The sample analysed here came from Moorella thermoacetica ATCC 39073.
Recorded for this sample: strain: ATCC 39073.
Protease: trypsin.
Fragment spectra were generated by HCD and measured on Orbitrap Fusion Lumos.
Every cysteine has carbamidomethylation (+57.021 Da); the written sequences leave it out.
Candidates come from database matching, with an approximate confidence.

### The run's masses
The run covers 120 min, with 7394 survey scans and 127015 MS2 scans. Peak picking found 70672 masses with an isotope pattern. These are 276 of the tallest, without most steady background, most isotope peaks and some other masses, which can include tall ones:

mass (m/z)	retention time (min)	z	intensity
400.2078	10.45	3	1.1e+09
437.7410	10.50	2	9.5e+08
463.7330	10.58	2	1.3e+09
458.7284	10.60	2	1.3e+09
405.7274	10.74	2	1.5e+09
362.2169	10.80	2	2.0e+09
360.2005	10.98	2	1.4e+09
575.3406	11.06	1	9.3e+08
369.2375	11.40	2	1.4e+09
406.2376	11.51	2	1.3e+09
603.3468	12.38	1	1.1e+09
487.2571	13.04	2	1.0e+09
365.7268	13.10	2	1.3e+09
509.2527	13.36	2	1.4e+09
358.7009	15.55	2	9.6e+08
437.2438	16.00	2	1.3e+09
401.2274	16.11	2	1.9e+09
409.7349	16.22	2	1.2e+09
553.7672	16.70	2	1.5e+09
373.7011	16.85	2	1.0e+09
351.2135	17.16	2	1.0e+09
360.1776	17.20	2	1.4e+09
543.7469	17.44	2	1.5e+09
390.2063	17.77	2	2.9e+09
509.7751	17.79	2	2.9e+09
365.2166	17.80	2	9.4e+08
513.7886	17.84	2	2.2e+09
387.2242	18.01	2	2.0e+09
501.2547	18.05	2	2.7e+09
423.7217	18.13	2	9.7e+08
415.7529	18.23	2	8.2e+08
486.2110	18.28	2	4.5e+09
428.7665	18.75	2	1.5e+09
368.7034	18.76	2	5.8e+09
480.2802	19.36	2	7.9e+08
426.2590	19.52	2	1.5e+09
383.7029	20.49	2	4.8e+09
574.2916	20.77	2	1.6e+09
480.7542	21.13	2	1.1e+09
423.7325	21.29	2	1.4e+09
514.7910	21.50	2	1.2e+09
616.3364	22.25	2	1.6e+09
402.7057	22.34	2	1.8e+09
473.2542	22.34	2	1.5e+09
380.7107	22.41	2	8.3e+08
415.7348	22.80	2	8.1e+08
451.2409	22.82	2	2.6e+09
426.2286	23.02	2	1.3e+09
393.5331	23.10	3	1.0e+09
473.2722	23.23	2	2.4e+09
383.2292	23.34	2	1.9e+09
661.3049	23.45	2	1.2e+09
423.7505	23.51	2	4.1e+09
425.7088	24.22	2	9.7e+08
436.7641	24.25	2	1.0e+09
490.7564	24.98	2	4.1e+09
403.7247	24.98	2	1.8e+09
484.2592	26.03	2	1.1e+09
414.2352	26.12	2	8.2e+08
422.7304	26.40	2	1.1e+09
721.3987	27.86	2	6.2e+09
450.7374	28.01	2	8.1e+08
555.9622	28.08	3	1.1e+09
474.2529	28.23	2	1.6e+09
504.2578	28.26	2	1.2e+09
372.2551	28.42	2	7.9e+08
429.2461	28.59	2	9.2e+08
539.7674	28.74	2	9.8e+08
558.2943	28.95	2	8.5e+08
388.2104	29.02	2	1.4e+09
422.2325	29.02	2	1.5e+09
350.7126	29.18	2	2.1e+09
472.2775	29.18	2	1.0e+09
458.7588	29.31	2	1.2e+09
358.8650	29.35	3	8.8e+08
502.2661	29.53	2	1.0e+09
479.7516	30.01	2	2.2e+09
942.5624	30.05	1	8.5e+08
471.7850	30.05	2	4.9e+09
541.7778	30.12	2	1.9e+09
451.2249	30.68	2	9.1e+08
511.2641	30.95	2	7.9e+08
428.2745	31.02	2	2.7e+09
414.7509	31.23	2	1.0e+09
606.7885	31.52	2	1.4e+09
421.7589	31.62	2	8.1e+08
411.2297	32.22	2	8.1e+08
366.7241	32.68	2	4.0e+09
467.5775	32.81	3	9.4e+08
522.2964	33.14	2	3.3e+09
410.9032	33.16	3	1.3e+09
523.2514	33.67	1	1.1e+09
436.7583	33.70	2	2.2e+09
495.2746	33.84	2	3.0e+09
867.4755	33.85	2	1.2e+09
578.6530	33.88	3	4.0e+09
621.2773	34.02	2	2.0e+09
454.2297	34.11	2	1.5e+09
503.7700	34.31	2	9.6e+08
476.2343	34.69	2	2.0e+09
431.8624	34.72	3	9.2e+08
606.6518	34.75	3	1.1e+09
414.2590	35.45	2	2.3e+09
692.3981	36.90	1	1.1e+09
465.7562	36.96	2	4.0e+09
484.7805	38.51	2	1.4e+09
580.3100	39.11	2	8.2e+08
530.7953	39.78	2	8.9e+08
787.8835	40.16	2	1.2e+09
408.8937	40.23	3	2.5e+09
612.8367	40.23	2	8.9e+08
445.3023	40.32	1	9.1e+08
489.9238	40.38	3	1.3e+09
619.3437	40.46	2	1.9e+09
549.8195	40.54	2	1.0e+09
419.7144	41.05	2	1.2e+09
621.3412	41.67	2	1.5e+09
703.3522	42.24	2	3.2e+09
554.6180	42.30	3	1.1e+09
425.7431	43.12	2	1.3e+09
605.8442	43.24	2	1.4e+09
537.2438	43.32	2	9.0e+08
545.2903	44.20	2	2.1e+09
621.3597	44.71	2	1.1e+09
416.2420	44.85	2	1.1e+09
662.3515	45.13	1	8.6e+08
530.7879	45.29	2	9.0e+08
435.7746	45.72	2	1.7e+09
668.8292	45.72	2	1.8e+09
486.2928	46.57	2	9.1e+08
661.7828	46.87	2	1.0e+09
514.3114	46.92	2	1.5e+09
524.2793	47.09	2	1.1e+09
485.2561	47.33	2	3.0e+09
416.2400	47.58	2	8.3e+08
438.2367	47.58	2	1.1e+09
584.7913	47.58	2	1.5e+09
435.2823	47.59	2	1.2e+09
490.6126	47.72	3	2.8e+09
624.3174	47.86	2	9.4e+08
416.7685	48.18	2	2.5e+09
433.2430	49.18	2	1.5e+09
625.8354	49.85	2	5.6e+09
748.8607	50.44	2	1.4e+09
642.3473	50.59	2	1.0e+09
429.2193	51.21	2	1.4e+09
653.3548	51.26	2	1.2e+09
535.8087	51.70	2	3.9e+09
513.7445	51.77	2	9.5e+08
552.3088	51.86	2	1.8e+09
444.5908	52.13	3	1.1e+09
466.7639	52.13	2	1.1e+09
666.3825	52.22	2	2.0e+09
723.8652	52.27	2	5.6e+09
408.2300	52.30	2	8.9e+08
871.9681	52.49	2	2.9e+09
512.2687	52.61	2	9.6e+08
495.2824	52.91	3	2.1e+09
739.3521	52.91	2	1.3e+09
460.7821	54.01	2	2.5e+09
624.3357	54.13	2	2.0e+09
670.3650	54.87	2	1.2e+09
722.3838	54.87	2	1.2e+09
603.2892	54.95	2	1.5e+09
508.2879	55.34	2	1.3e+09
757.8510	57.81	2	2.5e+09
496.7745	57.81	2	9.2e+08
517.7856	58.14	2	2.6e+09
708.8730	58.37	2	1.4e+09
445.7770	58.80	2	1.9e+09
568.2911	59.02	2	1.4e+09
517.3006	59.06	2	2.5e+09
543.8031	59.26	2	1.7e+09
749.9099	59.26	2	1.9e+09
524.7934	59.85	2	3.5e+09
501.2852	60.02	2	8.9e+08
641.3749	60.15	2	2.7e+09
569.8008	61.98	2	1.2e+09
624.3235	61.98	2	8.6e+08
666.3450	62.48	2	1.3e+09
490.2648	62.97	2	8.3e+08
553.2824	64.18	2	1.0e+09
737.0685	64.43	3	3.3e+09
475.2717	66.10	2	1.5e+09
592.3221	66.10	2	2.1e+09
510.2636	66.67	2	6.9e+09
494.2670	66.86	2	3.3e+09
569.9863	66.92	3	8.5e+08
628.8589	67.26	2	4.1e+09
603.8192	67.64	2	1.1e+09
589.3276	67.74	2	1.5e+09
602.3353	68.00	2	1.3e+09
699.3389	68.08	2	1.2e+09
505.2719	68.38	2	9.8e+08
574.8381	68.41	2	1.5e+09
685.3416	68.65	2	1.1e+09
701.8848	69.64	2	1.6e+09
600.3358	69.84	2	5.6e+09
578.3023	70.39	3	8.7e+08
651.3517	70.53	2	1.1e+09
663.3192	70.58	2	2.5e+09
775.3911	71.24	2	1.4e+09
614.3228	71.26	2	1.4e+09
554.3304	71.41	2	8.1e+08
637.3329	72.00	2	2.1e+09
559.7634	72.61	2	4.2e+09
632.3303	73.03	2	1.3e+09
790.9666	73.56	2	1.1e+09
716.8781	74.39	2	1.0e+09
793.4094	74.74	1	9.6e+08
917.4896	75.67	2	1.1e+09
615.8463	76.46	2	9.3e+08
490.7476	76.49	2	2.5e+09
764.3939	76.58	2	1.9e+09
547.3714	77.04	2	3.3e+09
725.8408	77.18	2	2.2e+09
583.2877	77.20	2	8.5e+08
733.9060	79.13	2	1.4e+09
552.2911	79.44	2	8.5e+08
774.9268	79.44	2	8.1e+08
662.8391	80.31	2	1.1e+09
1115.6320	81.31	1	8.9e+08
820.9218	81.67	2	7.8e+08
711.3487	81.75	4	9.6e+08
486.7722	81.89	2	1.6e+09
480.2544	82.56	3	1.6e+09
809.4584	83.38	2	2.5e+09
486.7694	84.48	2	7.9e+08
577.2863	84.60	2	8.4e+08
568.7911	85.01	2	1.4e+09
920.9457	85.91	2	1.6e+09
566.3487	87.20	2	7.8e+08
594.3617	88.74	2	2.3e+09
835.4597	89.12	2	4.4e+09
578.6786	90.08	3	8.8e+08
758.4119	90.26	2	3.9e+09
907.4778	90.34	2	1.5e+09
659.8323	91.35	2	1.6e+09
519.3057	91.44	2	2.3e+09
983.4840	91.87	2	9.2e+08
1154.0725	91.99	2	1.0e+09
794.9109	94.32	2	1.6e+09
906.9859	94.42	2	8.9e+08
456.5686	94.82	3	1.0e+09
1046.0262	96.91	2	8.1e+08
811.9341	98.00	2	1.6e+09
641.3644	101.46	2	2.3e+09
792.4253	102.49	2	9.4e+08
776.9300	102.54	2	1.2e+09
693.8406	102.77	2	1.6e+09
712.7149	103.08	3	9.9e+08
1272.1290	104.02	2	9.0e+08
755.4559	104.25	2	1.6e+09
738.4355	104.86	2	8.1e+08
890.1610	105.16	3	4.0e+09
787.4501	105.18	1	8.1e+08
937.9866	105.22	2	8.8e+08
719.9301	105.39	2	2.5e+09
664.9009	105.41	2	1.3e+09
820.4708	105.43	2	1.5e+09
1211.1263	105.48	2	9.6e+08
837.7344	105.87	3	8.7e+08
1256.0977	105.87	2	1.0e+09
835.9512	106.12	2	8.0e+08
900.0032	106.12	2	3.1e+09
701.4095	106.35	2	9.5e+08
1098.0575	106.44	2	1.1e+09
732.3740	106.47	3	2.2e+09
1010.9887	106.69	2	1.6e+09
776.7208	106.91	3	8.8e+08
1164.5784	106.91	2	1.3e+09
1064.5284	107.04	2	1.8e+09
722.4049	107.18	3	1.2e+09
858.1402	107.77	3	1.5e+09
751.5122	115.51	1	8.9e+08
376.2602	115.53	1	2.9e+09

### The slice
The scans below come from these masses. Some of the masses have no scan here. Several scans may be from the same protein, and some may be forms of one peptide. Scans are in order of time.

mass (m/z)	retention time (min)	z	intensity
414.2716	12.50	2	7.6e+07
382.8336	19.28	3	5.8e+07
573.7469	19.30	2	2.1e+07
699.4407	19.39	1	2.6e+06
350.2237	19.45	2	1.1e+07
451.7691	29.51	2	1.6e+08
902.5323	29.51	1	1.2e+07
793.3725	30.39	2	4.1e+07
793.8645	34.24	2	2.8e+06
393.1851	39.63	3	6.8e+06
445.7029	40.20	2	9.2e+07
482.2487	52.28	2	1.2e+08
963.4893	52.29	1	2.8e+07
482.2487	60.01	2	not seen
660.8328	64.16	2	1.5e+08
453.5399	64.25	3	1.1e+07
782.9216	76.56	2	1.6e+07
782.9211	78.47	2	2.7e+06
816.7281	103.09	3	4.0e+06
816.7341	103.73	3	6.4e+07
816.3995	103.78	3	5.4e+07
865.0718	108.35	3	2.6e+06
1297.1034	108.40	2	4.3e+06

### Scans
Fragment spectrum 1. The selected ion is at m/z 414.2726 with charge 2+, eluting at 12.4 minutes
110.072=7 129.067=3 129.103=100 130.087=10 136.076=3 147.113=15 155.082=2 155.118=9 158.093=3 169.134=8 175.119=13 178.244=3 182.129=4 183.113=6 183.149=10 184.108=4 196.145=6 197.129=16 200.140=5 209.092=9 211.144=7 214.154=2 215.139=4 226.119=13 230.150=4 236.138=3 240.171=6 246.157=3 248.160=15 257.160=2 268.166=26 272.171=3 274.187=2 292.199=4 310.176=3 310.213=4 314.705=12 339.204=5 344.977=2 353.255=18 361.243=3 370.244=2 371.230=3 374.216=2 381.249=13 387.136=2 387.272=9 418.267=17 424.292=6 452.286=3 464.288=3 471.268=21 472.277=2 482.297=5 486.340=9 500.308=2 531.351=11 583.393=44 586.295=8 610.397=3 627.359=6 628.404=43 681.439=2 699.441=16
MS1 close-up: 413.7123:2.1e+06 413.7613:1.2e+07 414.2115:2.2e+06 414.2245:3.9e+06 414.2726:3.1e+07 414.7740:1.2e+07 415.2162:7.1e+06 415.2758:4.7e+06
What it could be: {"KAPLGITK": "99%"}
Protein: CRISPR-associated autoregulator, Cst2 family (Moth_1731, Q2RHQ7)
Assignments: 129.10 = y(1)-H2O+, 130.09 = y(1)-NH3+, 147.11 = y(1)+, 182.13 = b(2)-H2O+, 183.11 = b(2)-NH3+, 197.13 = b(4)-NH3++, 200.14 = b(2)+, 230.15 = y(2)-H2O+, 248.16 = y(2)+, 268.17 = int(PLG), 314.71 = y(6)++, 339.20 = int(APLG), 361.24 = y(3)+, 381.25 = int(PLGI), 418.27 = y(4)+, 482.30 = int(PLGIT), 531.35 = y(5)+, 610.40 = y(6)-H2O+, 628.40 = y(6)+, 699.44 = y(7)+

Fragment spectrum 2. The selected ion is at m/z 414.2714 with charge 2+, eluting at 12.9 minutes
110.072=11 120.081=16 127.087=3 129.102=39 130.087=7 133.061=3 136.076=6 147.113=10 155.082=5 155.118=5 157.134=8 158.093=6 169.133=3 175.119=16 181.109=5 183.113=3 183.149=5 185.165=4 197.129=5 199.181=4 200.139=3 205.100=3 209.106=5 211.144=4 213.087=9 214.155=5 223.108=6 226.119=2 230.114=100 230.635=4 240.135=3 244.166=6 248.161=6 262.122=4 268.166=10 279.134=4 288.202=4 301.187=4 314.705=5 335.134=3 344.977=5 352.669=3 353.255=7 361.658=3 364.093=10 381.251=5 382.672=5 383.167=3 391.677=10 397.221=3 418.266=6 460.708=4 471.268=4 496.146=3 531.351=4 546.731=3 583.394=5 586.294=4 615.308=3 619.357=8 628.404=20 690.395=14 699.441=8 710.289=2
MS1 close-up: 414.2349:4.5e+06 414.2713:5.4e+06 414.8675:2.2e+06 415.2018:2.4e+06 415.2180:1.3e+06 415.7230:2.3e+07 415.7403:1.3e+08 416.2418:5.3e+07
Same precursor as scan 1 and at about the same time. The peaks in common include scan 1's b(2)+, y(1)+, y(2)+, y(4)+, y(5)+, y(6)+, y(6)++ and y(7)+.
What it could be: {"KAPLGITK": "99%"}
Protein: CRISPR-associated autoregulator, Cst2 family (Moth_1731, Q2RHQ7)
Assignments: 129.10 = y(1)-H2O+, 130.09 = y(1)-NH3+, 147.11 = y(1)+, 183.11 = b(2)-NH3+, 197.13 = b(4)-NH3++, 200.14 = b(2)+, 248.16 = y(2)+, 314.71 = y(6)++, 418.27 = y(4)+, 531.35 = y(5)+, 628.40 = y(6)+, 699.44 = y(7)+

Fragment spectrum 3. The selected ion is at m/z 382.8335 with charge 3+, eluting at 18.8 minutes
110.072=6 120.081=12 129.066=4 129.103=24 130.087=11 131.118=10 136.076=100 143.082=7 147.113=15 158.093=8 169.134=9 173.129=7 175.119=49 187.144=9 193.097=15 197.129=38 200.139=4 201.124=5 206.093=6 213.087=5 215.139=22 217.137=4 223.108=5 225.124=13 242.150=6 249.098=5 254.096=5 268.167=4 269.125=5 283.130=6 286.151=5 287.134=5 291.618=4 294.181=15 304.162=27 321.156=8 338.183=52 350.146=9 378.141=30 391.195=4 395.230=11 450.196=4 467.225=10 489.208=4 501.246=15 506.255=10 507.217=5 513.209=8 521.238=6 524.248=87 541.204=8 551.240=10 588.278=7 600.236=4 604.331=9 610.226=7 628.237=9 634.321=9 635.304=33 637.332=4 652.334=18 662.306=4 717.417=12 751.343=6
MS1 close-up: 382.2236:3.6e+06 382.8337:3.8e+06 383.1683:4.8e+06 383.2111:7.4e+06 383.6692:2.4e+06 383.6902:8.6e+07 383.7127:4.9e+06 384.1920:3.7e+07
What it could be: {"EEHYSYYR": "99%"}
Protein: CRISPR-associated autoregulator, Cst2 family (Moth_1731, Q2RHQ7)
Assignments: 110.07 = Imm-H, 136.08 = Imm-Y, 158.09 = y(1)-NH3+, 175.12 = y(1)+, 321.16 = y(2)-NH3+, 338.18 = y(2)+, 378.14 = b(3)-H2O+, 501.25 = y(3)+, 541.20 = b(4)-H2O+, 588.28 = y(4)+, 628.24 = b(5)-H2O+, 751.34 = y(5)+

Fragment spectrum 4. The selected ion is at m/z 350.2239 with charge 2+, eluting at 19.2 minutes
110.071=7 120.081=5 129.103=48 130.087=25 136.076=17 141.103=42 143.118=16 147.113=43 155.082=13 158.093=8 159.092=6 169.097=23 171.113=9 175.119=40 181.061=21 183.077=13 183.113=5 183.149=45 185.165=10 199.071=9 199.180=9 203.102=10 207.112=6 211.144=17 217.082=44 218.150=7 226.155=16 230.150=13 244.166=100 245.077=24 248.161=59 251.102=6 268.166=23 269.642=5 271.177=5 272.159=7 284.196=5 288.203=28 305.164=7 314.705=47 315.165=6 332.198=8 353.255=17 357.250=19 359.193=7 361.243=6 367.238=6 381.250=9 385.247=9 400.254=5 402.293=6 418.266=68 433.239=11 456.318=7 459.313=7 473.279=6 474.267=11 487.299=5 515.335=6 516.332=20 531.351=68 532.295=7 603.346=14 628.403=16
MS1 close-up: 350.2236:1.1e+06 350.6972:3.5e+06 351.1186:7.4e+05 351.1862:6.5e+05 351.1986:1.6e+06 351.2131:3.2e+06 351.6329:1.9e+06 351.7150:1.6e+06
Against scan 2, the neutral mass is about 128.10 Da lighter. The peaks in common include that scan's y(1)+, y(2)+, y(4)+, y(5)+, y(6)+ and y(6)++.
What it could be: {"APLGITK": "99%"}
Protein: CRISPR-associated autoregulator, Cst2 family (Moth_1731, Q2RHQ7)
Assignments: 129.10 = y(1)-H2O+, 130.09 = y(1)-NH3+, 141.10 = a(2)+, 147.11 = y(1)+, 169.10 = b(2)+, 230.15 = y(2)-H2O+, 248.16 = y(2)+, 268.17 = int(PLG), 272.16 = int(GIT), 284.20 = int(LGI), 314.71 = y(6)++, 361.24 = y(3)+, 381.25 = int(PLGI), 385.25 = int(LGIT), 400.25 = y(4)-H2O+, 418.27 = y(4)+, 531.35 = y(5)+, 628.40 = y(6)+

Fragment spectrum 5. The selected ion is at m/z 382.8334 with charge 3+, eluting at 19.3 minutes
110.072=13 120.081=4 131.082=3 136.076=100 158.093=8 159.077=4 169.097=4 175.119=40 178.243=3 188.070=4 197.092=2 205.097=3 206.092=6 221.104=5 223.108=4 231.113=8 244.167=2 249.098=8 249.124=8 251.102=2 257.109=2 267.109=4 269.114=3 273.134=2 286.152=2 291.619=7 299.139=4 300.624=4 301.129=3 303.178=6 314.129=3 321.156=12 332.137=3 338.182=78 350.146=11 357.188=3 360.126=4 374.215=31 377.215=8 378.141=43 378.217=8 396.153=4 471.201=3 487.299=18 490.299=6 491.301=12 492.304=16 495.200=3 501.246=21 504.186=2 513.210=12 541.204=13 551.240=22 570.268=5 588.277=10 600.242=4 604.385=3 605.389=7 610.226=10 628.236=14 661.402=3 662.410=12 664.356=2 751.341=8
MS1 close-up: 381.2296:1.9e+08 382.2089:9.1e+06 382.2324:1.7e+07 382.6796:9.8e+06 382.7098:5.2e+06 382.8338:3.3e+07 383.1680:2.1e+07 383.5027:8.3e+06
The same precursor as scan 3 and at about the same time. The peaks in common include that scan's y(1)+, y(2)+, y(3)+, y(4)+ and y(5)+.
What it could be: {"EEHYSYYR": "95%"}
Protein: CRISPR-associated autoregulator, Cst2 family (Moth_1731, Q2RHQ7)
Assignments: 110.07 = Imm-H, 136.08 = Imm-Y, 158.09 = y(1)-NH3+, 175.12 = y(1)+, 223.11 = int(YS-CO), 249.10 = int(EH-H2O), 251.10 = int(YS), 267.11 = int(EH), 273.13 = int(HY-CO), 301.13 = int(HY), 321.16 = y(2)-NH3+, 338.18 = y(2)+, 378.14 = b(3)-H2O+, 396.15 = b(3)+, 501.25 = y(3)+, 541.20 = b(4)-H2O+, 570.27 = y(4)-H2O+, 588.28 = y(4)+, 628.24 = b(5)-H2O+, 751.34 = y(5)+

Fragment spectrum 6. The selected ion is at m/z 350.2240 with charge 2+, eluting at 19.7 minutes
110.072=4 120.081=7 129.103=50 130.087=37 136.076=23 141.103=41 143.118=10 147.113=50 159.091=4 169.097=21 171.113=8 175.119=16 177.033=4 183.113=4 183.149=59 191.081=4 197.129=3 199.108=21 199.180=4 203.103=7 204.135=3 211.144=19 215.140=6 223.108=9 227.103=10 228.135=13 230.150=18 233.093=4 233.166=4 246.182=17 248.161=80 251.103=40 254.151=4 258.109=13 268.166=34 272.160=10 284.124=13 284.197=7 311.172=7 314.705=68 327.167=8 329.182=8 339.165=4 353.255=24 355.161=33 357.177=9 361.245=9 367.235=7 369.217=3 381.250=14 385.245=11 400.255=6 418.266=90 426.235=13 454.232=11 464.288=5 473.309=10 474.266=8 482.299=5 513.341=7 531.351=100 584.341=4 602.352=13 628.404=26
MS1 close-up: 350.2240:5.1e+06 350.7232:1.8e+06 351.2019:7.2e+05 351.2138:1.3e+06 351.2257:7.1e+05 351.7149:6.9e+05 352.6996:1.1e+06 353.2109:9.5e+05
The same precursor as scan 4 and at about the same time. The peaks in common include that scan's b(2)+, y(1)+, y(2)+, y(3)+, y(4)+, y(5)+, y(6)+ and y(6)++.
What it could be: {"APLGITK": "99%"}
Protein: CRISPR-associated autoregulator, Cst2 family (Moth_1731, Q2RHQ7)
Assignments: 129.10 = y(1)-H2O+, 130.09 = y(1)-NH3+, 141.10 = a(2)+, 143.12 = int(LG-CO), 147.11 = y(1)+, 169.10 = b(2)+, 171.11 = int(LG), 183.15 = int(PL-CO), 197.13 = int(IT-H2O), 211.14 = int(PL), 215.14 = int(IT), 230.15 = y(2)-H2O+, 248.16 = y(2)+, 254.15 = int(GIT-H2O), 268.17 = int(PLG), 272.16 = int(GIT), 284.20 = int(LGI), 314.71 = y(6)++, 361.25 = y(3)+, 381.25 = int(PLGI), 385.25 = int(LGIT), 400.26 = y(4)-H2O+, 418.27 = y(4)+, 482.30 = int(PLGIT), 513.34 = y(5)-H2O+, 531.35 = y(5)+, 628.40 = y(6)+

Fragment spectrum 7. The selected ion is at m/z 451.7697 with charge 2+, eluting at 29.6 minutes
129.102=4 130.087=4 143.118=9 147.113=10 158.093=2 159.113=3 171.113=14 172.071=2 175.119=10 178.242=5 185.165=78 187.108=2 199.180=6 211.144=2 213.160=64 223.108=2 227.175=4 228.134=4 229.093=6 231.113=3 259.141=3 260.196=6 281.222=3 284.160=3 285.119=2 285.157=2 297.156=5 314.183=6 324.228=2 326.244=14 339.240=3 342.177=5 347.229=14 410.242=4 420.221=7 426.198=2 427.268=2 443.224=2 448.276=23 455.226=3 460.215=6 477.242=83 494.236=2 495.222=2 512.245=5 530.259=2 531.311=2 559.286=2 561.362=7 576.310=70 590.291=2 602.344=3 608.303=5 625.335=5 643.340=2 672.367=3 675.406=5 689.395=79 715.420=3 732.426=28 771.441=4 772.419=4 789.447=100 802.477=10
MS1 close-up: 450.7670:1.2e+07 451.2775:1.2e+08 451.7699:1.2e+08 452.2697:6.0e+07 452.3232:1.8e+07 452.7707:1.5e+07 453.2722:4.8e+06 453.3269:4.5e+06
What it could be: {"LGGNITSIK": "99%"}
Protein: CRISPR-associated autoregulator, Cst2 family (Moth_1731, Q2RHQ7)
Assignments: 129.10 = y(1)-H2O+, 130.09 = y(1)-NH3+, 143.12 = a(2)+, 147.11 = y(1)+, 171.11 = b(2)+, 228.13 = b(3)+, 229.09 = int(GGN), 260.20 = y(2)+, 285.16 = int(GNI), 314.18 = a(4)+, 342.18 = b(4)+, 347.23 = y(3)+, 448.28 = y(4)+, 561.36 = y(5)+, 625.34 = b(7)-H2O+, 643.34 = b(7)+, 675.41 = y(6)+, 732.43 = y(7)+, 771.44 = y(8)-H2O+, 772.42 = y(8)-NH3+, 789.45 = y(8)+
Probable second peptide in the scan: VLLVGGSTR (2+), giving 175.12 = y(1)+, 213.16 = b(2)+, 326.24 = b(3)+, 420.22 = y(4)+, 477.24 = y(5)+, 576.31 = y(6)+, 689.40 = y(7)+, 802.48 = y(8)+

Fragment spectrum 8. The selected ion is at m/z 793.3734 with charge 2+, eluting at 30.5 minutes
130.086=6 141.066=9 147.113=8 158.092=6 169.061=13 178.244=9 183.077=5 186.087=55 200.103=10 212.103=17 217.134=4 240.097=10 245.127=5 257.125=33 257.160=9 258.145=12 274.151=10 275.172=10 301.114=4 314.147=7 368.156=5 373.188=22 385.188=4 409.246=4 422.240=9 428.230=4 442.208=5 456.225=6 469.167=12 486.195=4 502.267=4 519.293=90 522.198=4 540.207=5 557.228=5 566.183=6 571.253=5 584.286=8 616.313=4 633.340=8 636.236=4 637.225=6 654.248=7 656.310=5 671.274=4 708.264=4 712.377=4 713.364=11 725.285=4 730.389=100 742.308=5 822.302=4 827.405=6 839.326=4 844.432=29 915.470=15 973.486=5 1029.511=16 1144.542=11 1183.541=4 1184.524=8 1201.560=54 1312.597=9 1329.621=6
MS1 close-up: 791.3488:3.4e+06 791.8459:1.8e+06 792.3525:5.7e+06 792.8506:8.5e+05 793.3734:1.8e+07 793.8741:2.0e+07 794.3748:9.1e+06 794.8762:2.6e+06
What it could be: {"ANAQGDNANPNPFQK": "99%"}
Protein: CRISPR-associated autoregulator, Cst2 family (Moth_1731, Q2RHQ7)
Assignments: 130.09 = y(1)-NH3+, 147.11 = y(1)+, 158.09 = a(2)+, 169.06 = b(2)-NH3+, 186.09 = b(2)+, 200.10 = int(AQ), 212.10 = int(NP), 217.13 = int(PF-CO), 240.10 = b(3)-NH3+, 245.13 = int(PF), 257.13 = b(3)+, 257.16 = y(2)-H2O+, 258.15 = y(2)-NH3+, 275.17 = y(2)+, 301.11 = int(QGD), 314.15 = int(NAQ), 368.16 = b(4)-NH3+, 373.19 = int(PFQ), 385.19 = b(4)+, 422.24 = y(3)+, 442.21 = b(5)+, 456.23 = int(PNPF), 502.27 = y(4)-NH3+, 519.29 = y(4)+, 540.21 = b(6)-NH3+, 557.23 = b(6)+, 584.29 = int(PNPFQ), 616.31 = y(5)-NH3+, 633.34 = y(5)+, 654.25 = b(7)-NH3+, 656.31 = y(12)-H2O++, 671.27 = b(7)+, 713.36 = y(6)-NH3+, 725.29 = b(8)-NH3+, 730.39 = y(6)+, 742.31 = b(8)+, 827.41 = y(7)-NH3+, 839.33 = b(9)-NH3+, 844.43 = y(7)+, 915.47 = y(8)+, 1029.51 = y(9)+, 1144.54 = y(10)+, 1183.54 = y(11)-H2O+, 1184.52 = y(11)-NH3+, 1201.56 = y(11)+, 1312.60 = y(12)-NH3+, 1329.62 = y(12)+

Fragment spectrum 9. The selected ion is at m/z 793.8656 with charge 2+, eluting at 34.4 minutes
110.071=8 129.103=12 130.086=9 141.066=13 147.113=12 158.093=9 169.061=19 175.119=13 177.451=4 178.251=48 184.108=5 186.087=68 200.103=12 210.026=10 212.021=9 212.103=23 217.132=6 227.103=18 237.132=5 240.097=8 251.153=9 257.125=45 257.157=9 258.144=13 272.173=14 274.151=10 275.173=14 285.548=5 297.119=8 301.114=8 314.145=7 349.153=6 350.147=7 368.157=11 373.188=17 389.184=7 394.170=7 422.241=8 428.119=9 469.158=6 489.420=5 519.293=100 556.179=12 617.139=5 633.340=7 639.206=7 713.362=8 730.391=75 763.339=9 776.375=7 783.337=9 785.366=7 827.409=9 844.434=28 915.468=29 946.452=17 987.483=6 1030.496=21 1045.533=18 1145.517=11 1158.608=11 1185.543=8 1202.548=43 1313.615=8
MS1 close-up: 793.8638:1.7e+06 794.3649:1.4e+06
Compared with scan 8, this peptide measures about 0.98 Da heavier. The peaks in common include scan 8's y(1)+, y(2)+, y(3)+, y(4)+, y(5)+, y(6)+, y(7)+ and y(8)+. Shifted by that mass: scan 8's y(9)+ to 1030.50, y(10)+ to 1145.52, y(11)+ to 1202.55.
What it could be: {"ANAQGDN(+0.98)ANPNPFQK": "99%"}
Protein: CRISPR-associated autoregulator, Cst2 family (Moth_1731, Q2RHQ7)
Assignments: 129.10 = y(1)-H2O+, 130.09 = y(1)-NH3+, 147.11 = y(1)+, 158.09 = a(2)+, 169.06 = b(2)-NH3+, 184.11 = int(NP-CO), 186.09 = b(2)+, 200.10 = int(AQ), 212.10 = int(NP), 240.10 = b(3)-NH3+, 257.13 = b(3)+, 258.14 = y(2)-NH3+, 275.17 = y(2)+, 301.11 = int(QGD), 314.15 = int(NAQ), 368.16 = b(4)-NH3+, 373.19 = int(PFQ), 422.24 = y(3)+, 519.29 = y(4)+, 633.34 = y(5)+, 713.36 = y(6)-NH3+, 730.39 = y(6)+, 827.41 = y(7)-NH3+, 844.43 = y(7)+, 915.47 = y(8)+, 1030.50 = y(9)+, 1145.52 = y(10)+, 1202.55 = y(11)+

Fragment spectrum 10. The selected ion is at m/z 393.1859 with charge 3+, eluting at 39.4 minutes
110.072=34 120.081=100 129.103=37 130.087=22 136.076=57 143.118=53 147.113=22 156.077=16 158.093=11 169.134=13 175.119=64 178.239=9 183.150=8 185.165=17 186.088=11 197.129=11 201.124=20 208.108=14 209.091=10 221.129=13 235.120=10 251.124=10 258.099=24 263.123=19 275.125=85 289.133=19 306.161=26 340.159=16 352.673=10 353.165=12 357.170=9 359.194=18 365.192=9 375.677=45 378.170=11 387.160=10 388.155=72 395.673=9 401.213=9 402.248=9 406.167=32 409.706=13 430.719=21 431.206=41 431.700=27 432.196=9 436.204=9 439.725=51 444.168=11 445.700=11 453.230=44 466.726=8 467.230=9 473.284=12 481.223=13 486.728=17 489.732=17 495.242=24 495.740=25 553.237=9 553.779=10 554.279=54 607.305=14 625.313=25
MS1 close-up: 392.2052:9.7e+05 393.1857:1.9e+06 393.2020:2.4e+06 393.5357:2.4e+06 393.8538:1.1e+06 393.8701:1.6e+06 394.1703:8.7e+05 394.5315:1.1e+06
What it could be: {"HHMFATFMR": "99%"}
Protein: CRISPR-associated autoregulator, Cst2 family (Moth_1731, Q2RHQ7)
Assignments: 110.07 = Imm-H, 120.08 = Imm-F, 158.09 = y(1)-NH3+, 175.12 = y(1)+, 275.13 = b(2)+, 289.13 = y(2)-NH3+, 306.16 = y(2)+, 378.17 = a(3)+, 388.16 = b(3)-H2O+, 406.17 = b(3)+, 436.20 = y(3)-NH3+, 453.23 = y(3)+, 467.23 = int(FATF), 553.24 = b(4)+, 554.28 = y(4)+, 607.31 = y(5)-H2O+, 625.31 = y(5)+

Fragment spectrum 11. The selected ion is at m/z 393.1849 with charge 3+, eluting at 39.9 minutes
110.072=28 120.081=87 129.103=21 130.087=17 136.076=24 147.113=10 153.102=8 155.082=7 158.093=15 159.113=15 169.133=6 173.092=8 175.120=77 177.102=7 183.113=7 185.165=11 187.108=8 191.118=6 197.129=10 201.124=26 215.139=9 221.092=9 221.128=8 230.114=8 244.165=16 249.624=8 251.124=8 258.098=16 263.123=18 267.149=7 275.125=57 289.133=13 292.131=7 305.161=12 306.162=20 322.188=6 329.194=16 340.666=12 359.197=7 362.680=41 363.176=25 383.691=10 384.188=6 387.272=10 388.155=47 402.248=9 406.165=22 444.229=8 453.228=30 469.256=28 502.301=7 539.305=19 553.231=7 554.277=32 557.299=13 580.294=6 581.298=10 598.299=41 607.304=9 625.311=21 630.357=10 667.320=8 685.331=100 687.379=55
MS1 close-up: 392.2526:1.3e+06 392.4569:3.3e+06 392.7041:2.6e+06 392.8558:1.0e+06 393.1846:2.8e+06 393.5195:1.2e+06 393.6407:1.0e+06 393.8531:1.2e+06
The same precursor as scan 10 and at about the same time. The peaks in common include that scan's b(2)+, b(3)+, b(4)+, y(1)+, y(2)+, y(3)+, y(4)+ and y(5)+.
What it could be: {"HHMFATFMR": "99%"}
Protein: CRISPR-associated autoregulator, Cst2 family (Moth_1731, Q2RHQ7)
Assignments: 110.07 = Imm-H, 120.08 = Imm-F, 158.09 = y(1)-NH3+, 175.12 = y(1)+, 275.13 = b(2)+, 289.13 = y(2)-NH3+, 306.16 = y(2)+, 388.16 = b(3)-H2O+, 406.17 = b(3)+, 453.23 = y(3)+, 553.23 = b(4)+, 554.28 = y(4)+, 607.30 = y(5)-H2O+, 625.31 = y(5)+

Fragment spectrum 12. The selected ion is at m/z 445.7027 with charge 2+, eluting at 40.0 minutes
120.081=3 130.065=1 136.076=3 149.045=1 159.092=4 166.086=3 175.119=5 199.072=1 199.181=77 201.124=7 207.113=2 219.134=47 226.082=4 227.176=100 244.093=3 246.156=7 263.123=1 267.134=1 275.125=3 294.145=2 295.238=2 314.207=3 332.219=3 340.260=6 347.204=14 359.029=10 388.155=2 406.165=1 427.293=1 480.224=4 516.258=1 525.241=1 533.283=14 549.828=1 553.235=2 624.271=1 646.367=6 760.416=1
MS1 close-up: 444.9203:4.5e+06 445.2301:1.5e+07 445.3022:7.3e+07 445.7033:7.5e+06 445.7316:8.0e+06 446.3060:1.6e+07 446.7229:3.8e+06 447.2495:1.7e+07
Against scan 11, this peptide measures about 287.14 Da lighter. Recurring here: that scan's b(2)+, b(3)+ and b(4)+. Shifted by that mass: scan 11's y(3)+ to 166.09 (y(1)+ here), y(4)+ to 267.13 (y(2)+ here).
What it could be: {"HHMFATF": "70%"}
Protein: CRISPR-associated autoregulator, Cst2 family (Moth_1731, Q2RHQ7), if the peptide is right
Assignments: 120.08 = Imm-F, 166.09 = y(1)+, 267.13 = y(2)+, 275.13 = b(2)+, 388.16 = b(3)-H2O+, 406.17 = b(3)+, 525.24 = a(4)+, 553.24 = b(4)+, 624.27 = b(5)+

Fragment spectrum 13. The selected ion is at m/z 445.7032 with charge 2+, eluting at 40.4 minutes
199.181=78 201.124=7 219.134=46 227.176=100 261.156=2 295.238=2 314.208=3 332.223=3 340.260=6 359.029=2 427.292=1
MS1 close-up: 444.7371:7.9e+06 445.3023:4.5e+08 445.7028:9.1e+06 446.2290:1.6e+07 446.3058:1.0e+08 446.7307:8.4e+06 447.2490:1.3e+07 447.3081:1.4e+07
What it could be: {"HHMFATF": "25%"}
Protein: CRISPR-associated autoregulator, Cst2 family (Moth_1731, Q2RHQ7), if the peptide is right
Assignments: nothing assigned

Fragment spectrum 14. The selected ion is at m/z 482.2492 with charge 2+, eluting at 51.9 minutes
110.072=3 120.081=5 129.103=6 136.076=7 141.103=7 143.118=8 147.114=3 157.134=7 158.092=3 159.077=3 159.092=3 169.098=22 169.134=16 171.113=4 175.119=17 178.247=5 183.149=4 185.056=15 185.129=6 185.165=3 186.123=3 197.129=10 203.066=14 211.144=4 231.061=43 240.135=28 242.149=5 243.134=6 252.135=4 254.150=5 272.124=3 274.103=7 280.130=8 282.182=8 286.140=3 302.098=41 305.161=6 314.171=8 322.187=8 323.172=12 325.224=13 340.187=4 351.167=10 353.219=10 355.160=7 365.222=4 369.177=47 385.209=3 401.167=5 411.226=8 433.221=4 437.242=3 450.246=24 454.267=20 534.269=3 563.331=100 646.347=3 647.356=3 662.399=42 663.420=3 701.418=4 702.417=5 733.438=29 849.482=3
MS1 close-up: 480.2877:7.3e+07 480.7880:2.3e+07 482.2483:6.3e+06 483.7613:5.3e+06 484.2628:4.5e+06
What it could be: {"DDAVIQFR": "99%"}
Protein: CRISPR-associated autoregulator, Cst2 family (Moth_1731, Q2RHQ7)
Assignments: 120.08 = Imm-F, 143.12 = int(AV-CO), 158.09 = y(1)-NH3+, 171.11 = int(AV), 175.12 = y(1)+, 203.07 = a(2)+, 231.06 = b(2)+, 242.15 = int(IQ), 274.10 = a(3)+, 286.14 = int(DAV), 302.10 = b(3)+, 305.16 = y(2)-NH3+, 322.19 = y(2)+, 401.17 = b(4)+, 433.22 = y(3)-NH3+, 450.25 = y(3)+, 563.33 = y(4)+, 662.40 = y(5)+, 733.44 = y(6)+

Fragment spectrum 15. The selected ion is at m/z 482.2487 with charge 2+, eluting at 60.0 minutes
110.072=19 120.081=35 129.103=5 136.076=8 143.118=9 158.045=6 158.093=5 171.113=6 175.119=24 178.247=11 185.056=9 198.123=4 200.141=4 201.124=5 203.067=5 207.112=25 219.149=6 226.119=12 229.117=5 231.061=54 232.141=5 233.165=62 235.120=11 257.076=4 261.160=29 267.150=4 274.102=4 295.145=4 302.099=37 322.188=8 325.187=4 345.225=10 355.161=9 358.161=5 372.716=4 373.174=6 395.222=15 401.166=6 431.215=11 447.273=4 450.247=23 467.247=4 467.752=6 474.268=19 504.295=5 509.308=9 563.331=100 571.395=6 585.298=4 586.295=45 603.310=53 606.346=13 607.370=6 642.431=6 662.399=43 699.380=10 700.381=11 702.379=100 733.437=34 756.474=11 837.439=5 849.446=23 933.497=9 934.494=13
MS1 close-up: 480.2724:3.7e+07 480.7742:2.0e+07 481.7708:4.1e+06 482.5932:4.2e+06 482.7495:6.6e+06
Same precursor as scan 14, but 8 min later. The peaks in common include that scan's b(3)+, b(4)+, y(1)+, y(2)+, y(3)+, y(4)+, y(5)+ and y(6)+.
What it could be: {"DDAVIQFR": "99%"}
Protein: CRISPR-associated autoregulator, Cst2 family (Moth_1731, Q2RHQ7)
Assignments: 120.08 = Imm-F, 158.09 = y(1)-NH3+, 175.12 = y(1)+, 203.07 = a(2)+, 231.06 = b(2)+, 274.10 = a(3)+, 302.10 = b(3)+, 322.19 = y(2)+, 373.17 = a(4)+, 401.17 = b(4)+, 450.25 = y(3)+, 563.33 = y(4)+, 662.40 = y(5)+, 733.44 = y(6)+
Probable second peptide in the scan: LFVEELGR (2+), giving 232.14 = y(2)+, 261.16 = b(2)+, 345.23 = y(3)+, 474.27 = y(4)+, 603.31 = y(5)+, 702.38 = y(6)+, 849.45 = y(7)+

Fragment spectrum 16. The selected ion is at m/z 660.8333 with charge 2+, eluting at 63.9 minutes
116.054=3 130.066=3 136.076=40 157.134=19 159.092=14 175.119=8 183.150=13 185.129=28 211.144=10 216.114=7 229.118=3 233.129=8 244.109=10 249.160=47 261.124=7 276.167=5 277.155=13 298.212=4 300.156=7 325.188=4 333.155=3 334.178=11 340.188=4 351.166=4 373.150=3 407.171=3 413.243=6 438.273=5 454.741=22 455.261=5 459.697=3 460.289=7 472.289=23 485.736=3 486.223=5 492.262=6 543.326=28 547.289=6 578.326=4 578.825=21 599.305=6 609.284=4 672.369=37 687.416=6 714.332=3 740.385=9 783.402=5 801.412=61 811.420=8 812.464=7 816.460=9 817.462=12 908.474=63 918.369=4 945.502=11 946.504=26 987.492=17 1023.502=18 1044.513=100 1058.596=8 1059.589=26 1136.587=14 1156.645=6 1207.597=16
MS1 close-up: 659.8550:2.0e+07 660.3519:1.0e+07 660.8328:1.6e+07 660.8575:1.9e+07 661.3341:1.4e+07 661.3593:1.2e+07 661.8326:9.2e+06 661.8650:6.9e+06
What it could be: {"LYGWEEAPVTR": "99%"}
Protein: CRISPR-associated autoregulator, Cst2 family (Moth_1731, Q2RHQ7)
Assignments: 136.08 = Imm-Y, 159.09 = Imm-W, 175.12 = y(1)+, 216.11 = int(GW-CO), 244.11 = int(GW), 249.16 = a(2)+, 276.17 = y(2)+, 277.16 = b(2)+, 334.18 = b(3)+, 373.15 = int(GWE), 407.17 = int(YGW), 455.26 = y(4)-NH3+, 472.29 = y(4)+, 485.74 = y(8)-NH3++, 543.33 = y(5)+, 672.37 = y(6)+, 783.40 = y(7)-H2O+, 801.41 = y(7)+, 987.49 = y(8)+, 1044.51 = y(9)+
Probable second peptide in the scan: YPLEENIALTR (2+), giving 261.12 = b(2)+, 460.29 = y(4)+, 687.42 = y(6)+, 816.46 = y(7)+, 945.50 = y(8)+

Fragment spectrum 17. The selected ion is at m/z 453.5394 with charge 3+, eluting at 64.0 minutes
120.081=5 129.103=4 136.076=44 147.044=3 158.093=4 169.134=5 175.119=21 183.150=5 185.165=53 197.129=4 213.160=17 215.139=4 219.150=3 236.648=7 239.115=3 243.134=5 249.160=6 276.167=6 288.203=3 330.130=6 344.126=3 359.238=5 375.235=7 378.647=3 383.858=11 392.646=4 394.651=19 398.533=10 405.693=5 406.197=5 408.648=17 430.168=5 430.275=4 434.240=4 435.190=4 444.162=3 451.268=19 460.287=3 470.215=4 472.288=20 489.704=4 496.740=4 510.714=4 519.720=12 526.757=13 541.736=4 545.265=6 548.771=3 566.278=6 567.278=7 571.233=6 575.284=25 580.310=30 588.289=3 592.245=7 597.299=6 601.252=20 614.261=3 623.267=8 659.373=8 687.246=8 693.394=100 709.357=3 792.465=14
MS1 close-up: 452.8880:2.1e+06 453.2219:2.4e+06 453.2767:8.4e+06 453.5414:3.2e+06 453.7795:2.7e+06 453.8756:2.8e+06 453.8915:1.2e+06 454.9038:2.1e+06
Relative to scan 16, this peptide measures about 37.94 Da heavier. Recurring here: that scan's y(1)+, y(2)+ and y(4)+.
What it could be: {"LYGWEEAPVTR with a calcium ion in place of two protons (+37.947 Da) (unlocalised)": "90%"}
Protein: CRISPR-associated autoregulator, Cst2 family (Moth_1731, Q2RHQ7)
Assignments: 136.08 = Imm-Y, 158.09 = y(1)-NH3+, 175.12 = y(1)+, 236.65 = y(4)++, 249.16 = a(2)+, 276.17 = y(2)+, 375.24 = y(3)+, 472.29 = y(4)+, 541.74 = y(9)++, 614.26 = y(10)-H2O++, 623.27 = y(10)++, 687.25 = b(5)+

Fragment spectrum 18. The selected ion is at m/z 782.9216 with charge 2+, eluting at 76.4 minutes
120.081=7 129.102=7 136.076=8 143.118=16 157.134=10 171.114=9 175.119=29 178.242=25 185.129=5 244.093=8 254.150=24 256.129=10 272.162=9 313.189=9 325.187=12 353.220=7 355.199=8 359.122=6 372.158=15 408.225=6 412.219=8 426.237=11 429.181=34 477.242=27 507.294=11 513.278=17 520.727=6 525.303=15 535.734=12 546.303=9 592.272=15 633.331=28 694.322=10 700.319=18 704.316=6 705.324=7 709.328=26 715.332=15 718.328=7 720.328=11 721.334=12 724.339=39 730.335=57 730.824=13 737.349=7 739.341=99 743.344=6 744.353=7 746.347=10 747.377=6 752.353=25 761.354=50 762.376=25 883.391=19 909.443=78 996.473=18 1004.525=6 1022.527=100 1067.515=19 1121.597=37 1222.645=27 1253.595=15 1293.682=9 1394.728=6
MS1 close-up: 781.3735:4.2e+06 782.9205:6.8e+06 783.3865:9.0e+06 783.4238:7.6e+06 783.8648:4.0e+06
What it could be: {"GITATVIFESSAVNR": "99%"}
Protein: CRISPR-associated autoregulator, Cst2 family (Moth_1731, Q2RHQ7)
Assignments: 120.08 = Imm-F, 143.12 = a(2)+, 171.11 = b(2)+, 175.12 = y(1)+, 254.15 = b(3)-H2O+, 272.16 = b(3)+, 325.19 = b(4)-H2O+, 426.24 = b(5)-H2O+, 525.30 = b(6)-H2O+, 546.30 = y(5)+, 633.33 = y(6)+, 762.38 = y(7)+, 909.44 = y(8)+, 1004.53 = y(9)-H2O+, 1022.53 = y(9)+, 1121.60 = y(10)+, 1222.65 = y(11)+, 1293.68 = y(12)+, 1394.73 = y(13)+

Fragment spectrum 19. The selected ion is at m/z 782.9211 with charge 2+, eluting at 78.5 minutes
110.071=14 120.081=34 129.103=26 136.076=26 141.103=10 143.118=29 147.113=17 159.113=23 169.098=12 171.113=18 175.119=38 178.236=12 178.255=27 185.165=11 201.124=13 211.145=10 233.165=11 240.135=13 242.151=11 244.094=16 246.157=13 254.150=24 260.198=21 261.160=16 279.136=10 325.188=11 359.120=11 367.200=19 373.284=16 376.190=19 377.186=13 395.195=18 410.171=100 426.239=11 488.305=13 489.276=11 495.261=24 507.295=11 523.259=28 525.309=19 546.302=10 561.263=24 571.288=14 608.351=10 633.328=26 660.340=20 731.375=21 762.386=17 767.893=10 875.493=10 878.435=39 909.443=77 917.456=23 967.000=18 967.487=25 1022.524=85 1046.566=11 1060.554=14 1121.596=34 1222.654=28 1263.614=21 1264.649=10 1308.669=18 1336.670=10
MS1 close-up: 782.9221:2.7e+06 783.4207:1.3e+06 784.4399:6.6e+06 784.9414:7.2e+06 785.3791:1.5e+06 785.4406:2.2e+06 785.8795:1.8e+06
The same precursor as scan 18, but 2 min later. The peaks in common include that scan's y(1)+, y(5)+, y(6)+, y(7)+, y(8)+, y(9)+, y(10)+ and y(11)+.
What it could be: {"GITATVIFESSAVNR": "99%"}
Protein: CRISPR-associated autoregulator, Cst2 family (Moth_1731, Q2RHQ7)
Assignments: 120.08 = Imm-F, 143.12 = a(2)+, 171.11 = b(2)+, 175.12 = y(1)+, 254.15 = b(3)-H2O+, 325.19 = b(4)-H2O+, 426.24 = b(5)-H2O+, 525.31 = b(6)-H2O+, 546.30 = y(5)+, 633.33 = y(6)+, 762.39 = y(7)+, 909.44 = y(8)+, 1022.52 = y(9)+, 1121.60 = y(10)+, 1222.65 = y(11)+

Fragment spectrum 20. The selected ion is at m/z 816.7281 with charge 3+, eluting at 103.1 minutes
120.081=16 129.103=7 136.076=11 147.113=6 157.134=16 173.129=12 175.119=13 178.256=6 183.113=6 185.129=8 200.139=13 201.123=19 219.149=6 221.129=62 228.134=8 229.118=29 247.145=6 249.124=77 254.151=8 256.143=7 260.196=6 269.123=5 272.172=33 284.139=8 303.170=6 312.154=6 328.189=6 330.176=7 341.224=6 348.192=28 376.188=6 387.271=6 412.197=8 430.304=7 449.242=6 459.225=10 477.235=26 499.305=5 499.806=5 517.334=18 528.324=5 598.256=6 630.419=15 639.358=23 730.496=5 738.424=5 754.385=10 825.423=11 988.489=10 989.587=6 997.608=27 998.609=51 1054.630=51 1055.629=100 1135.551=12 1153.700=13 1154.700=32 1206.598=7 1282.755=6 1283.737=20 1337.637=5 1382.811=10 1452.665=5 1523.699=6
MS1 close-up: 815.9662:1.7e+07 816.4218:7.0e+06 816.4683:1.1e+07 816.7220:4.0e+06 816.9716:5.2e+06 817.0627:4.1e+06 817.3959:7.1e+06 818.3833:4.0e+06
What it could be: {"AISLEPWQADMAFYAN(+0.98)HDLVR": "99%"}
Protein: CRISPR-associated autoregulator, Cst2 family (Moth_1731, Q2RHQ7)
Assignments: 120.08 = Imm-F, 136.08 = Imm-Y, 157.13 = a(2)+, 175.12 = y(1)+, 185.13 = b(2)+, 254.15 = b(3)-H2O+, 387.27 = y(3)+, 639.36 = y(5)+, 754.39 = y(6)+, 825.42 = y(7)+, 988.49 = y(8)+, 1135.55 = y(9)+, 1206.60 = y(10)+, 1337.64 = y(11)+, 1452.67 = y(12)+, 1523.70 = y(13)+

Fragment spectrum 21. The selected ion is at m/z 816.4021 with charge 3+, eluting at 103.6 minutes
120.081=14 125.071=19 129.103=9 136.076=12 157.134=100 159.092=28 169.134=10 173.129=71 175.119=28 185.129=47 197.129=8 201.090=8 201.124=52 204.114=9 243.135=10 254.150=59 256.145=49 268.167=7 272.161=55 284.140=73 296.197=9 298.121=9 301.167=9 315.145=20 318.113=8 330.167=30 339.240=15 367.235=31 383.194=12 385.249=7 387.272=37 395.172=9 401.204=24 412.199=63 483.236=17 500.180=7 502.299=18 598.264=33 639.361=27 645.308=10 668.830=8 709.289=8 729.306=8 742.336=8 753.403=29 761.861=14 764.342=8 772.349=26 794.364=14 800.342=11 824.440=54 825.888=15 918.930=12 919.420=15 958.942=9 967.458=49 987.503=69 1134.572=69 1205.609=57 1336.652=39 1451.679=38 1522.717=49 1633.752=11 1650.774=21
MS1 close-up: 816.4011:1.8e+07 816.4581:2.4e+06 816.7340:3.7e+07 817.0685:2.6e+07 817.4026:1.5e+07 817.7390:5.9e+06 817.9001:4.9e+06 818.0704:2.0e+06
Relative to scan 20, the neutral mass is about 0.98 Da lighter. The peaks in common include that scan's b(2)+, y(1)+, y(3)+ and y(5)+. Moved by the same mass: that scan's y(6)+ to 753.40, y(7)+ to 824.44, y(8)+ to 987.50, y(9)+ to 1134.57, y(10)+ to 1205.61.
What it could be: {"AISLEPWQADMAFYANHDLVR": "99%"}
Protein: CRISPR-associated autoregulator, Cst2 family (Moth_1731, Q2RHQ7)
Assignments: 120.08 = Imm-F, 136.08 = Imm-Y, 157.13 = a(2)+, 159.09 = Imm-W, 173.13 = int(IS-CO), 175.12 = y(1)+, 185.13 = b(2)+, 201.12 = int(IS), 243.14 = int(LE), 254.15 = b(3)-H2O+, 256.15 = int(PW-CO), 272.16 = b(3)+, 284.14 = int(PW), 315.15 = int(WQ), 318.11 = int(ADM), 330.17 = int(SLE), 367.24 = b(4)-H2O+, 385.25 = b(4)+, 387.27 = y(3)+, 412.20 = int(PWQ), 483.24 = int(PWQA), 502.30 = y(4)+, 598.26 = int(PWQAD), 639.36 = y(5)+, 668.83 = y(11)++, 729.31 = int(PWQADM), 753.40 = y(6)+, 761.86 = y(13)++, 824.44 = y(7)+, 825.89 = y(14)++, 918.93 = y(15)++, 958.94 = y(16)-NH3++, 967.46 = y(16)++, 987.50 = y(8)+, 1134.57 = y(9)+, 1205.61 = y(10)+, 1336.65 = y(11)+, 1451.68 = y(12)+, 1522.72 = y(13)+, 1633.75 = y(14)-NH3+, 1650.77 = y(14)+

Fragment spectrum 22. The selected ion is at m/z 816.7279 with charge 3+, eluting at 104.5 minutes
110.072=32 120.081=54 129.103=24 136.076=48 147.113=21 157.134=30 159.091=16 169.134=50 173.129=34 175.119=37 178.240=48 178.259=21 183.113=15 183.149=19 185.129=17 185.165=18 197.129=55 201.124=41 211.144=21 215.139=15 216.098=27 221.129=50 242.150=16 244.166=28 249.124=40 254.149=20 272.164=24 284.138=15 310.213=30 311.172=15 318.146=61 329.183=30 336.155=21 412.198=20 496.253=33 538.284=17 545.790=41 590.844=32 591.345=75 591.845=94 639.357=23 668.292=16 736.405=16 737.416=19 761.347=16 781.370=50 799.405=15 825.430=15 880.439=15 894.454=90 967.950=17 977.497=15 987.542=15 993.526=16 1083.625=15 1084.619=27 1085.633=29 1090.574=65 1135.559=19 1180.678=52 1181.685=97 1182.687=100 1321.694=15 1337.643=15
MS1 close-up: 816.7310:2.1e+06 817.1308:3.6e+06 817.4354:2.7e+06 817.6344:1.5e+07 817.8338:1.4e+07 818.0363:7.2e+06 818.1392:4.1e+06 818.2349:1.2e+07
The same precursor as scan 20. Recurring here: that scan's b(2)+, y(1)+, y(5)+, y(7)+, y(9)+ and y(11)+.
What it could be: {"AISLEPWQADMAFYAN(+0.98)HDLVR": "85%"}
Protein: CRISPR-associated autoregulator, Cst2 family (Moth_1731, Q2RHQ7)
Assignments: 110.07 = Imm-H, 120.08 = Imm-F, 136.08 = Imm-Y, 157.13 = a(2)+, 159.09 = Imm-W, 175.12 = y(1)+, 185.13 = b(2)+, 244.17 = a(3)+, 254.15 = b(3)-H2O+, 272.16 = b(3)+, 311.17 = y(5)-H2O++, 639.36 = y(5)+, 825.43 = y(7)+, 967.95 = y(16)++, 1135.56 = y(9)+, 1337.64 = y(11)+

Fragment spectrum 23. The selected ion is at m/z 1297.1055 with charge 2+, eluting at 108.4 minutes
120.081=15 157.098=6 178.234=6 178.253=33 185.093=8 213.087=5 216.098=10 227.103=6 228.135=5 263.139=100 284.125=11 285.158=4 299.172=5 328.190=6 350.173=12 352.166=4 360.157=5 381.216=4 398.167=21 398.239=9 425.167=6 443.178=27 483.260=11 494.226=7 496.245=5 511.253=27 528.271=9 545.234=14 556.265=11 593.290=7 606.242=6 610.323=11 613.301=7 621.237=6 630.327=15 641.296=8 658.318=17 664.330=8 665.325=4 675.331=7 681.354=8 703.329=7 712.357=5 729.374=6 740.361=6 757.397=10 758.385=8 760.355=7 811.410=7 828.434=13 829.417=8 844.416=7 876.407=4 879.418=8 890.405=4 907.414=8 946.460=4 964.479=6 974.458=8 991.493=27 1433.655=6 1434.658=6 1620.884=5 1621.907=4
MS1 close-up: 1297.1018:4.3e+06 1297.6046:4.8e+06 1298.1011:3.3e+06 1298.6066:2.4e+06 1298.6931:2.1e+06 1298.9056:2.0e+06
What it could be: {"FPDANIVAYPETDIFGFMNTSPF": "90%"}
Protein: CRISPR-associated autoregulator, Cst2 family (Moth_1731, Q2RHQ7)
Assignments: 120.08 = Imm-F, 263.14 = y(2)+, 284.13 = int(PDA), 299.17 = int(ANI), 350.17 = y(3)+, 352.17 = int(FGF), 360.16 = b(3)+, 398.17 = int(PDAN), 398.24 = int(ANIV), 443.18 = int(PETD), 511.25 = int(PDANI), 545.23 = b(5)+, 556.27 = int(PETDI), 610.32 = int(PDANIV), 630.33 = a(6)+, 641.30 = b(6)-NH3+, 658.32 = b(6)+, 703.33 = int(PETDIF), 740.36 = b(7)-NH3+, 757.40 = b(7)+, 811.41 = b(8)-NH3+, 828.43 = b(8)+, 974.46 = b(9)-NH3+, 991.49 = b(9)+, 1433.66 = b(13)+, 1434.66 = b(13)+ iso1

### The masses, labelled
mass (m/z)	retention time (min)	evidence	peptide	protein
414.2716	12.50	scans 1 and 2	KAPLGITK	CRISPR-associated autoregulator, Cst2 family (Q2RHQ7)
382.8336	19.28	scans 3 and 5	EEHYSYYR	CRISPR-associated autoregulator, Cst2 family (Q2RHQ7)
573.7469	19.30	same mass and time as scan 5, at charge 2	EEHYSYYR	CRISPR-associated autoregulator, Cst2 family (Q2RHQ7)
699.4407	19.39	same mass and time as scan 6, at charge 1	APLGITK	CRISPR-associated autoregulator, Cst2 family (Q2RHQ7)
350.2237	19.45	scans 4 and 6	APLGITK	CRISPR-associated autoregulator, Cst2 family (Q2RHQ7)
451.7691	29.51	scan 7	LGGNITSIK	CRISPR-associated autoregulator, Cst2 family (Q2RHQ7)
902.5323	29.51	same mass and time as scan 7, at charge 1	LGGNITSIK	CRISPR-associated autoregulator, Cst2 family (Q2RHQ7)
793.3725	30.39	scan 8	ANAQGDNANPNPFQK	CRISPR-associated autoregulator, Cst2 family (Q2RHQ7)
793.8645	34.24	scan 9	ANAQGDN(+0.98)ANPNPFQK	CRISPR-associated autoregulator, Cst2 family (Q2RHQ7)
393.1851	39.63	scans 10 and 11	HHMFATFMR	CRISPR-associated autoregulator, Cst2 family (Q2RHQ7)
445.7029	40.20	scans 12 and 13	HHMFATF (uncertain)	CRISPR-associated autoregulator, Cst2 family (Q2RHQ7), if the peptide is right
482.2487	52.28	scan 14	DDAVIQFR	CRISPR-associated autoregulator, Cst2 family (Q2RHQ7)
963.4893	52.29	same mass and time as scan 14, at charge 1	DDAVIQFR	CRISPR-associated autoregulator, Cst2 family (Q2RHQ7)
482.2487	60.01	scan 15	DDAVIQFR	CRISPR-associated autoregulator, Cst2 family (Q2RHQ7)
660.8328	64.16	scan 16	LYGWEEAPVTR	CRISPR-associated autoregulator, Cst2 family (Q2RHQ7)
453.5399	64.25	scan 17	LYGWEEAPVTR, carrying a calcium ion in place of two protons (+37.947 Da) at an undetermined site	CRISPR-associated autoregulator, Cst2 family (Q2RHQ7)
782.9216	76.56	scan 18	GITATVIFESSAVNR	CRISPR-associated autoregulator, Cst2 family (Q2RHQ7)
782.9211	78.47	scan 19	GITATVIFESSAVNR	CRISPR-associated autoregulator, Cst2 family (Q2RHQ7)
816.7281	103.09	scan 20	AISLEPWQADMAFYAN(+0.98)HDLVR	CRISPR-associated autoregulator, Cst2 family (Q2RHQ7)
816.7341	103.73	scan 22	AISLEPWQADMAFYAN(+0.98)HDLVR	CRISPR-associated autoregulator, Cst2 family (Q2RHQ7)
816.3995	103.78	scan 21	AISLEPWQADMAFYANHDLVR	CRISPR-associated autoregulator, Cst2 family (Q2RHQ7)
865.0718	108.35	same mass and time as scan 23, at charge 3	FPDANIVAYPETDIFGFMNTSPF	CRISPR-associated autoregulator, Cst2 family (Q2RHQ7)
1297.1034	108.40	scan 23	FPDANIVAYPETDIFGFMNTSPF	CRISPR-associated autoregulator, Cst2 family (Q2RHQ7)

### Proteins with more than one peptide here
- Scans 1, 2, 3, 4, 5, 6, 7, 8, 9, 10, 11, 14, 15, 16, 17, 18, 19, 20, 21, 22 and 23: 11 peptides of CRISPR-associated autoregulator, Cst2 family (Moth_1731, Q2RHQ7). These scans cover residues 5-19, 23-31, 50-100, 105-133 and 135-157 of its 353 residues. Scans 12 and 13 may belong here too.